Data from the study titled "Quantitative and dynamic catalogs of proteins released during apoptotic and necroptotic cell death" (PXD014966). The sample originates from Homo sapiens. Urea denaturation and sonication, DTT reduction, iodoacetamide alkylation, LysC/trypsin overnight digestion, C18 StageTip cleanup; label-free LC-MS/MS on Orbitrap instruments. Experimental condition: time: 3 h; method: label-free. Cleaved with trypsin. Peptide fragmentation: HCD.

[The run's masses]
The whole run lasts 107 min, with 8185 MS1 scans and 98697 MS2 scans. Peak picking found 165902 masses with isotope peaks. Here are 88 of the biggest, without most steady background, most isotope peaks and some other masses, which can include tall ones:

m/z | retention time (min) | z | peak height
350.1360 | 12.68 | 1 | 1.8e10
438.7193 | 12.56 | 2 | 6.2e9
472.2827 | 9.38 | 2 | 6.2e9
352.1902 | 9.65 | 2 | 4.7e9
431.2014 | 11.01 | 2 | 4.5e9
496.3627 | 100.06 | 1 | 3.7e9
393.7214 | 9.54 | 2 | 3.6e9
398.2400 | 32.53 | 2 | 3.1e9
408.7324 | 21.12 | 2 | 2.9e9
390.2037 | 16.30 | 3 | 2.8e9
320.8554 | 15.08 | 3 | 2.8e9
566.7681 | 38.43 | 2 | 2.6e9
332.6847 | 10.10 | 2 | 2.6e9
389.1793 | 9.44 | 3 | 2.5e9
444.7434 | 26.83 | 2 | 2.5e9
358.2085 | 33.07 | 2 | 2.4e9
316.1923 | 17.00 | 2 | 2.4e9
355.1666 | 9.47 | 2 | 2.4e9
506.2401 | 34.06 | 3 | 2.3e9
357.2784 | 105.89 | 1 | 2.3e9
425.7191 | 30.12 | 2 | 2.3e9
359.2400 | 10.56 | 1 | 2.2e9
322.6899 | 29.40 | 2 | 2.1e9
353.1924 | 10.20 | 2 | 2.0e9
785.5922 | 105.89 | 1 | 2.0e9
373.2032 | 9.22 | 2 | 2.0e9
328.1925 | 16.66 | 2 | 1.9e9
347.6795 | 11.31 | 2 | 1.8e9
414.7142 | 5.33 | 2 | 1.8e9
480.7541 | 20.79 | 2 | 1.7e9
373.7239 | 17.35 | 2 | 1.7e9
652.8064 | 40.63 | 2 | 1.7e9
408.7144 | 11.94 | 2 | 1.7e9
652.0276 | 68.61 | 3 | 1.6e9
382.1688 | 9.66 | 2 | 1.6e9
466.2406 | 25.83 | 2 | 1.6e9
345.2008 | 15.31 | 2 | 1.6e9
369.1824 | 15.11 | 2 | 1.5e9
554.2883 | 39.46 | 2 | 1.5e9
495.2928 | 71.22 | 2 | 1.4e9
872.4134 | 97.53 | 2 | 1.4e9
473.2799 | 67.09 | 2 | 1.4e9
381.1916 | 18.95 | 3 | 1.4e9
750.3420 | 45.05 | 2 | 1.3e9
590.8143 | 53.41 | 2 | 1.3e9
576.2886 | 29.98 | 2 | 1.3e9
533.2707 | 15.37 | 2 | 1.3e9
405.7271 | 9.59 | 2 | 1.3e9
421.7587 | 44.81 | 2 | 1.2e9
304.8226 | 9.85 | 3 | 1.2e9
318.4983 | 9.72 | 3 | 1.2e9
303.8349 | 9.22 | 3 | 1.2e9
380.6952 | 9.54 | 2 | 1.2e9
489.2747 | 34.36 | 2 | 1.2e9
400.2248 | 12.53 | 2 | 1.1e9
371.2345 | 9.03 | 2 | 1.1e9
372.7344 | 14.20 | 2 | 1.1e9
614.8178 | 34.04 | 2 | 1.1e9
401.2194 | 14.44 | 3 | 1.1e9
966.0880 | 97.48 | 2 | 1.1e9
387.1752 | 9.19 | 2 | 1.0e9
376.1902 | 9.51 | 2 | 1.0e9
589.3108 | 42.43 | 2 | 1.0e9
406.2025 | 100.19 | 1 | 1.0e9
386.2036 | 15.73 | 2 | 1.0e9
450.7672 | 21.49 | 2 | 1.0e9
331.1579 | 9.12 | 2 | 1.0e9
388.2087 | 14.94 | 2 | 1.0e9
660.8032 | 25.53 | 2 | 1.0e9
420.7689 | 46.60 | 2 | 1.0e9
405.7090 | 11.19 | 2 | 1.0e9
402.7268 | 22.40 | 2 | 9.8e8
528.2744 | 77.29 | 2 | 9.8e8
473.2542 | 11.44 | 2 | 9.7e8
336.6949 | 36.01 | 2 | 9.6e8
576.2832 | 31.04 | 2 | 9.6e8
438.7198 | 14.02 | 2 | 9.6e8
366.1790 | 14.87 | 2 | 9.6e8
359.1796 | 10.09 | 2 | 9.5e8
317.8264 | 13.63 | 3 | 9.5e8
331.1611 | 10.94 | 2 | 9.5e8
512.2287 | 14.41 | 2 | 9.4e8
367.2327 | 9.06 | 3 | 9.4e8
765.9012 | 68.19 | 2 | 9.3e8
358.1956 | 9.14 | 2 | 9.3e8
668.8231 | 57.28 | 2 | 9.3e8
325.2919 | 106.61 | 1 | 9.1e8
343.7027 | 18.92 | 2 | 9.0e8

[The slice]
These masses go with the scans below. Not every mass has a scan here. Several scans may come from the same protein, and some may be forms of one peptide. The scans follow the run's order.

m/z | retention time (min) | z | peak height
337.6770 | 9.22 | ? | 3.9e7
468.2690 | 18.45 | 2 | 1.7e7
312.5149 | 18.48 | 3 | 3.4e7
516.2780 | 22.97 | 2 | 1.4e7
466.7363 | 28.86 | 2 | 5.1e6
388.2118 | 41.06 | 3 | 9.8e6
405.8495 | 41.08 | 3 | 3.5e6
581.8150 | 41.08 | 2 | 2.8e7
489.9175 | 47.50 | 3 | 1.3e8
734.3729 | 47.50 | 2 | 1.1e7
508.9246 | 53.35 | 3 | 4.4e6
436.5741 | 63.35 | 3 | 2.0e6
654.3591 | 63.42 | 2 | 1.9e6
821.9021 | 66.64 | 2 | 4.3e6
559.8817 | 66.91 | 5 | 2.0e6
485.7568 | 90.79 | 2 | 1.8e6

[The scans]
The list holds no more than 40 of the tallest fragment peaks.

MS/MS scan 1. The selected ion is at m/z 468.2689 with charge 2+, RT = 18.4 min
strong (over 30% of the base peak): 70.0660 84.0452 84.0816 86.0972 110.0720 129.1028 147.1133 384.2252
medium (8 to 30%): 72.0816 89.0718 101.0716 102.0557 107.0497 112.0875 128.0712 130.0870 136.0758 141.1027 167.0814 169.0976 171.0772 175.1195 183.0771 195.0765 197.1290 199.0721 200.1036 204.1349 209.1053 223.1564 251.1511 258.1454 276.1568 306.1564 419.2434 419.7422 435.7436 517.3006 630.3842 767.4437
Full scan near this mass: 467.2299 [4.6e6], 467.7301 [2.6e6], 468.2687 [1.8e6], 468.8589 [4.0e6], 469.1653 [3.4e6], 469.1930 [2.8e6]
Call: PAHILQEK
Reliability: high
Runners-up: none
Source protein: Eukaryotic translation initiation factor 3 subunit A (EIF3A, Q14152)
Matched peaks: 70.07 -> imm P | 84.05 -> imm E-H2O | 84.08 -> imm K-NH3 | 86.10 -> imm L/I | 101.07 -> imm Q | 102.06 -> imm E | 110.07 -> imm H | 129.10 -> y1-H2O | 130.09 -> y1-NH3 | 141.10 -> a2 | 147.11 -> y1 | 169.10 -> b2 | 209.11 -> internal-AH | 223.16 -> internal-HI-CO | 251.15 -> internal-HI | 258.15 -> y2-H2O | 276.16 -> y2 | 306.16 -> b3 | 384.23 -> y6 2+ | 419.24 -> b4 | 419.74 -> y7 2+ | 517.30 -> y4 | 630.38 -> y5 | 767.44 -> y6

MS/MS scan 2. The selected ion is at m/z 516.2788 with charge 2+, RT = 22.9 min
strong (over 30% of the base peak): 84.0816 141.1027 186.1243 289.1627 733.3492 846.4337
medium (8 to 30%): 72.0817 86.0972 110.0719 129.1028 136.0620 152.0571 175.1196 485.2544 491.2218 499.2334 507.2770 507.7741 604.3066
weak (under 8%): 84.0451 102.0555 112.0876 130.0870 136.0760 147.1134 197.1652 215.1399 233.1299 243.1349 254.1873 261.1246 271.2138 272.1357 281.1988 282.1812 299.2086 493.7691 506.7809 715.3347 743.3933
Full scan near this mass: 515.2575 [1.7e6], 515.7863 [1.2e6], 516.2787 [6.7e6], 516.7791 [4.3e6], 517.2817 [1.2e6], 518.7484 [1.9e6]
Call: [Carbamidomethyl]-KLELSDNR
Reliability: fairly high
Runners-up: K[Carbamidomethyl]LELSDNR (very low)
Too few site-determining ions to place the modification firmly.
Source protein: Acidic leucine-rich nuclear phosphoprotein 32 family member A (ANP32A, P39687)
Matched peaks (best match): 84.05 -> imm E-H2O | 84.08 -> imm K-NH3 | 86.10 -> imm L/I | 102.06 -> imm E | 112.09 -> imm R-NH3 | 175.12 -> y1 | 186.12 -> b1 | 215.14 -> internal-LE-CO | 243.13 -> internal-LE | 271.21 -> a2 | 272.14 -> y2-NH3 | 281.20 -> b2-H2O | 282.18 -> b2-NH3 | 289.16 -> y2 | 299.21 -> b2 | 491.22 -> y4 | 507.28 -> prec-H2O 2+ | 604.31 -> y5 | 715.33 -> y6-H2O | 733.35 -> y6 | 743.39 -> b6 | 846.43 -> y7

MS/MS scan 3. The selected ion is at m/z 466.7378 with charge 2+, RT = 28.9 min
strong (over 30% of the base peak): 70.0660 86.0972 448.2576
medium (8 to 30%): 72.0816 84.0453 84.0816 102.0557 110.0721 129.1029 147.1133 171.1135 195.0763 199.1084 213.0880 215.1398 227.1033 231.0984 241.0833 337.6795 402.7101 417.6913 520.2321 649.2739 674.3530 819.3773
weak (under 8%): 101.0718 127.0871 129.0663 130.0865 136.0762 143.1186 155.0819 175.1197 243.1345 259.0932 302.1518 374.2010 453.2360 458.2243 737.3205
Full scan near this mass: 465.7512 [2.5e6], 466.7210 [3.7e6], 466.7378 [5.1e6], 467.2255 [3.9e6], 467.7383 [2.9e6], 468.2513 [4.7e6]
Call: LGLEGC[Carbamidomethyl]QR
Reliability: fairly high
Runners-up: none
Source protein: Exosome complex component MTR3 (EXOSC6, Q5RKV6)
Matched peaks: 84.05 -> imm E-H2O | 86.10 -> imm L/I | 101.07 -> imm Q | 102.06 -> imm E | 143.12 -> a2 | 171.11 -> b2 | 175.12 -> y1 | 458.22 -> prec-NH3 2+ | 520.23 -> y4 | 649.27 -> y5 | 819.38 -> y7

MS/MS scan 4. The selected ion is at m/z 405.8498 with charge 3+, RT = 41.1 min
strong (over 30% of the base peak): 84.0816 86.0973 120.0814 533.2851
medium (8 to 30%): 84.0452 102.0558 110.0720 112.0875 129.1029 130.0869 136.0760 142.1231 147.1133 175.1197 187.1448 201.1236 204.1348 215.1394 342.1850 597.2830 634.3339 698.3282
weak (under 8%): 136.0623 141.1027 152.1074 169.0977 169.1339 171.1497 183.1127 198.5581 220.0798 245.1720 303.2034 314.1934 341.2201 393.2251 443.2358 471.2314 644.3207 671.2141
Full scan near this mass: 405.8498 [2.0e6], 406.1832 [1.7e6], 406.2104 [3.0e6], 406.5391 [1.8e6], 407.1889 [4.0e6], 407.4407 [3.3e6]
Call: RANEFLEVGK plus an iron(III) ion in place of three protons (+52.911 Da), site not determined
Reliability: medium
Runners-up: none
Source protein: Eukaryotic translation initiation factor 3 subunit A (EIF3A, Q14152), if the peptide is right
Matched peaks: 84.05 -> imm E-H2O | 84.08 -> imm K-NH3 | 86.10 -> imm L/I | 102.06 -> imm E | 112.09 -> imm R-NH3 | 120.08 -> imm F | 129.10 -> y1-H2O | 130.09 -> y1-NH3 | 147.11 -> y1 | 152.11 -> y3 2+ | 204.13 -> y2 | 303.20 -> y3 | 314.19 -> a3 | 671.21 -> b5

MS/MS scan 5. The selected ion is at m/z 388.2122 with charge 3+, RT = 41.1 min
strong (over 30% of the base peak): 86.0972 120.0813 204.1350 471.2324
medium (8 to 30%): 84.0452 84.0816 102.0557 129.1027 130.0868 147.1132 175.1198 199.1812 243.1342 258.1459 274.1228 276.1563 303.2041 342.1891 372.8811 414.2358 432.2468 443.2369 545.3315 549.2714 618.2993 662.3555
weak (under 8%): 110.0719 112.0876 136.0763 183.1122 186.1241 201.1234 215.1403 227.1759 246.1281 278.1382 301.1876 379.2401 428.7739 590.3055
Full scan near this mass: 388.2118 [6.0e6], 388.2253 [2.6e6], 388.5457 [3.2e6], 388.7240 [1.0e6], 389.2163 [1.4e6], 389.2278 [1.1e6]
Call: RANEFLEVGK
Reliability: high
Runners-up: none
Source protein: Eukaryotic translation initiation factor 3 subunit A (EIF3A, Q14152)
Matched peaks: 84.05 -> imm E-H2O | 84.08 -> imm K-NH3 | 86.10 -> imm L/I | 102.06 -> imm E | 112.09 -> imm R-NH3 | 120.08 -> imm F | 129.10 -> y1-H2O | 130.09 -> y1-NH3 | 147.11 -> y1 | 186.12 -> y2-H2O | 204.14 -> y2 | 215.14 -> internal-LE-CO | 243.13 -> internal-LE | 303.20 -> y3 | 342.19 -> b3 | 414.24 -> y4-H2O | 432.25 -> y4 | 443.24 -> a4 | 471.23 -> b4 | 545.33 -> y5 | 590.31 -> a5 | 618.30 -> b5

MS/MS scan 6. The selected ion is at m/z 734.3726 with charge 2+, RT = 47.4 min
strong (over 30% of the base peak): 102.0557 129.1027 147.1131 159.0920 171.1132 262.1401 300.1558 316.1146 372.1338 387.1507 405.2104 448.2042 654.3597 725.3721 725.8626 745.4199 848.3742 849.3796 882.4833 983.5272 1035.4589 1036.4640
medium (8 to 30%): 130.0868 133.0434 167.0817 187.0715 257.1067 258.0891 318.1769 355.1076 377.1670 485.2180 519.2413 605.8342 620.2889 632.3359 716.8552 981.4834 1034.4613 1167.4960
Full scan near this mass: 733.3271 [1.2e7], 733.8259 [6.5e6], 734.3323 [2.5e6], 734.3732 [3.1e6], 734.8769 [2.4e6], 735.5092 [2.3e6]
Call: C[Carbamidomethyl]PNLTHLNLSGNK
Reliability: high
Runners-up: none
Source protein: Acidic leucine-rich nuclear phosphoprotein 32 family member A (ANP32A, P39687)
Matched peaks: 129.10 -> y1-H2O | 130.09 -> y1-NH3 | 133.04 -> a1 | 147.11 -> y1 | 258.09 -> b2 | 318.18 -> y3 | 355.11 -> b3-NH3 | 372.13 -> b3 | 405.21 -> y4 | 485.22 -> b4 | 605.83 -> y11 2+ | 632.34 -> y6 | 654.36 -> y12 2+ | 725.37 -> prec-H2O 2+ | 725.86 -> prec-NH3 2+ | 745.42 -> y7 | 882.48 -> y8 | 983.53 -> y9
Apparently also in the isolation window: LGEMWNNTAADDK [z=2] - 171.11 -> b2 | 262.14 -> y2 | 300.16 -> b3 | 377.17 -> y3 | 448.20 -> y4 | 519.24 -> y5 | 620.29 -> y6 | 848.37 -> y8 | 1034.46 -> y9

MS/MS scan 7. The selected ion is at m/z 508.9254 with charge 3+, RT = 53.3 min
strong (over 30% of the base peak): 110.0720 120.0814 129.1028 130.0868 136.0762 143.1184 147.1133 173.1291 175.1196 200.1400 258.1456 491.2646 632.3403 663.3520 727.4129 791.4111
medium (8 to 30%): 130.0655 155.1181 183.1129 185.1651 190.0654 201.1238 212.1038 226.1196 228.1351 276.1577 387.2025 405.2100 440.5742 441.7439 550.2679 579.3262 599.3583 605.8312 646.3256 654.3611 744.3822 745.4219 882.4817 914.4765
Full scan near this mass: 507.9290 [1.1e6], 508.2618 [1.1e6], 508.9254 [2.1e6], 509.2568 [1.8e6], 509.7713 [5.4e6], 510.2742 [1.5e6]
Against scan 6, the neutral mass is about 57.02 Da heavier. The peaks in common include scan 6's y1, y4, y6, y7, y8, y11 2+ and y12 2+.
Call: [Carbamidomethyl]-C[Carbamidomethyl]PNLTHLNLSGNK
Reliability: fairly high
Runners-up: none
Source protein: Acidic leucine-rich nuclear phosphoprotein 32 family member A (ANP32A, P39687)
Matched peaks: 110.07 -> imm H | 129.10 -> y1-H2O | 130.09 -> y1-NH3 | 147.11 -> y1 | 190.07 -> a1 | 258.15 -> internal-LSG | 387.20 -> y4-H2O | 405.21 -> y4 | 441.74 -> y8 2+ | 605.83 -> y11 2+ | 632.34 -> y6 | 654.36 -> y12 2+ | 727.41 -> y7-H2O | 745.42 -> y7 | 882.48 -> y8

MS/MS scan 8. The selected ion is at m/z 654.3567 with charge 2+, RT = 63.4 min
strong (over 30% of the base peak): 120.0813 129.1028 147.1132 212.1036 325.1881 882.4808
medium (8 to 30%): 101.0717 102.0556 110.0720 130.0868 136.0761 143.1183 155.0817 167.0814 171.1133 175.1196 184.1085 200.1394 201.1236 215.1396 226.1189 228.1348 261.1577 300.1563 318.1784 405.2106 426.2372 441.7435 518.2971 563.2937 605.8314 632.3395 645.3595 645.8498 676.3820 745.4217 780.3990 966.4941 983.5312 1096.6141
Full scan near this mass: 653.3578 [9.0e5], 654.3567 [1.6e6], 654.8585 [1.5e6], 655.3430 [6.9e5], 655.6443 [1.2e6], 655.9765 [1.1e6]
Relative to scan 6, this peptide measures about 160.03 Da lighter. Recurring here: that scan's y1, y3, y4, y6, y7, y8, y9 and y11 2+. Shifted by that mass: scan 6's b3 to 212.10 (b2 here), b4 to 325.19 (b3 here).
Call: PNLTHLNLSGNK
Reliability: high
Runners-up: none
Source protein: Acidic leucine-rich nuclear phosphoprotein 32 family member A (ANP32A, P39687) (or a close relative)
Matched peaks: 110.07 -> imm H | 129.10 -> y1-H2O | 130.09 -> y1-NH3 | 147.11 -> y1 | 184.11 -> a2 | 200.14 -> internal-NL-CO | 201.12 -> internal-LS | 212.10 -> b2 | 215.14 -> internal-LT | 228.13 -> internal-NL | 261.16 -> y2 | 318.18 -> y3 | 325.19 -> b3 | 405.21 -> y4 | 426.24 -> b4 | 441.74 -> y8 2+ | 518.30 -> y5 | 563.29 -> b5 | 605.83 -> y11 2+ | 632.34 -> y6 | 645.36 -> prec-H2O 2+ | 645.85 -> prec-NH3 2+ | 676.38 -> b6 | 745.42 -> y7 | 882.48 -> y8 | 966.49 -> y9-NH3 | 983.53 -> y9 | 1096.61 -> y10

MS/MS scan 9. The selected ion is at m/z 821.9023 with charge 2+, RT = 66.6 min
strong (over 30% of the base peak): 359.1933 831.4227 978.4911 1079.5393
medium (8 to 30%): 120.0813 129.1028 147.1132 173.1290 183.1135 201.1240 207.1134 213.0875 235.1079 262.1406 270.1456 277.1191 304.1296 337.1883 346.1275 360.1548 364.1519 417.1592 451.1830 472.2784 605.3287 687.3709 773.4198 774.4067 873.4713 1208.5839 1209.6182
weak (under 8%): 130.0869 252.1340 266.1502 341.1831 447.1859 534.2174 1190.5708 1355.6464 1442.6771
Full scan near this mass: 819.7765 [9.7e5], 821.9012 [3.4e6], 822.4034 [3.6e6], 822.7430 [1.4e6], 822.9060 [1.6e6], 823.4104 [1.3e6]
Call: ISSFETFGSSQLPDK
Reliability: high
Runners-up: none
Source protein: Pro-interleukin-16 (IL16, Q14005)
Matched peaks: 120.08 -> imm F | 129.10 -> y1-H2O | 130.09 -> y1-NH3 | 147.11 -> y1 | 173.13 -> a2 | 183.11 -> b2-H2O | 201.12 -> b2 | 207.11 -> internal-SF-CO | 213.09 -> internal-PD | 235.11 -> internal-SF | 262.14 -> y2 | 270.15 -> b3-H2O | 277.12 -> internal-FE | 341.18 -> y3-H2O | 359.19 -> y3 | 360.15 -> internal-GSSQ | 364.15 -> internal-SFE | 451.18 -> internal-SSFE | 472.28 -> y4 | 687.37 -> y6 | 774.41 -> y7 | 831.42 -> y8 | 978.49 -> y9 | 1079.54 -> y10 | 1190.57 -> y11-H2O | 1208.58 -> y11 | 1355.65 -> y12 | 1442.68 -> y13

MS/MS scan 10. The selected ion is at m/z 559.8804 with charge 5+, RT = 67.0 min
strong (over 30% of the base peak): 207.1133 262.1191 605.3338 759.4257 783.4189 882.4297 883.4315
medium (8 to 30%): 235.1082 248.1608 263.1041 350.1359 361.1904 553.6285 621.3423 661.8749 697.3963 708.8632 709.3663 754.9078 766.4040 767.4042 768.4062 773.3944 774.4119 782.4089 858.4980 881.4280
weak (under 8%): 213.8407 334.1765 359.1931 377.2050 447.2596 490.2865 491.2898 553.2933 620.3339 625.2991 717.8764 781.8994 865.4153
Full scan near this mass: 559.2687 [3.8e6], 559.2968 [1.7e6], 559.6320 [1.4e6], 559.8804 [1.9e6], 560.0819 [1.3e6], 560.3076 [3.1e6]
Call: unassigned

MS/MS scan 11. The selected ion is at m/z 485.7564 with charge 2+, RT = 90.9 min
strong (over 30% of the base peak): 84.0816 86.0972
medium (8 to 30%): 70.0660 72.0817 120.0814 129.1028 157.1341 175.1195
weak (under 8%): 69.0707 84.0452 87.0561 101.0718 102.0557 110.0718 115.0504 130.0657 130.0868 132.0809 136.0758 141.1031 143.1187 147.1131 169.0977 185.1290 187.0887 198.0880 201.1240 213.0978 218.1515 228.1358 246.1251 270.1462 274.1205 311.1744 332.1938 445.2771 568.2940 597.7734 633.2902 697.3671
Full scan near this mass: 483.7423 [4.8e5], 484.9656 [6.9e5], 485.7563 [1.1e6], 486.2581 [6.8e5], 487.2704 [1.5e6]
Call: not identified

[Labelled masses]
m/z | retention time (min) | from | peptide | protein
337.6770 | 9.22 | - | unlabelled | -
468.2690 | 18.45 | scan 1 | PAHILQEK | EIF3A
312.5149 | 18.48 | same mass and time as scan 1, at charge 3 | PAHILQEK | EIF3A
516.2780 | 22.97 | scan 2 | [Carbamidomethyl]-KLELSDNR (site uncertain) | ANP32A
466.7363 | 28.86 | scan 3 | LGLEGC[Carbamidomethyl]QR | EXOSC6
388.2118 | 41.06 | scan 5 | RANEFLEVGK | EIF3A
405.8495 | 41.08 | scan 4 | RANEFLEVGK with an iron(III) ion in place of three protons (+52.911 Da); the site is not settled (uncertain) | EIF3A, if the peptide is right
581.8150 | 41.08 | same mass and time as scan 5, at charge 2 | RANEFLEVGK | EIF3A
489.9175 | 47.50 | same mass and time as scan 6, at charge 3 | C[Carbamidomethyl]PNLTHLNLSGNK | ANP32A
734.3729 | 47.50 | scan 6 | C[Carbamidomethyl]PNLTHLNLSGNK | ANP32A
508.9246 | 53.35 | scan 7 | [Carbamidomethyl]-C[Carbamidomethyl]PNLTHLNLSGNK | ANP32A
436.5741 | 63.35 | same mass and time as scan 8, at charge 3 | PNLTHLNLSGNK | ANP32A (or a close relative)
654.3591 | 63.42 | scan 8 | PNLTHLNLSGNK | ANP32A (or a close relative)
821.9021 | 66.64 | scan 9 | ISSFETFGSSQLPDK | IL16
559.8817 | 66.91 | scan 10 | unlabelled | -
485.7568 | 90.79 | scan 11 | unlabelled | -

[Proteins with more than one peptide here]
- Scans 1 and 5: 2 peptides of Eukaryotic translation initiation factor 3 subunit A (EIF3A, Q14152). These scans cover residues 14-23 and 539-546 of its 1382 residues. Scan 4 may belong here too.
- Scans 2, 6, 7 and 8: 3 peptides of Acidic leucine-rich nuclear phosphoprotein 32 family member A (ANP32A, P39687). These scans cover residues 68-75 and 87-99 of its 249 residues. 1 of the peptides could also come from a close relative.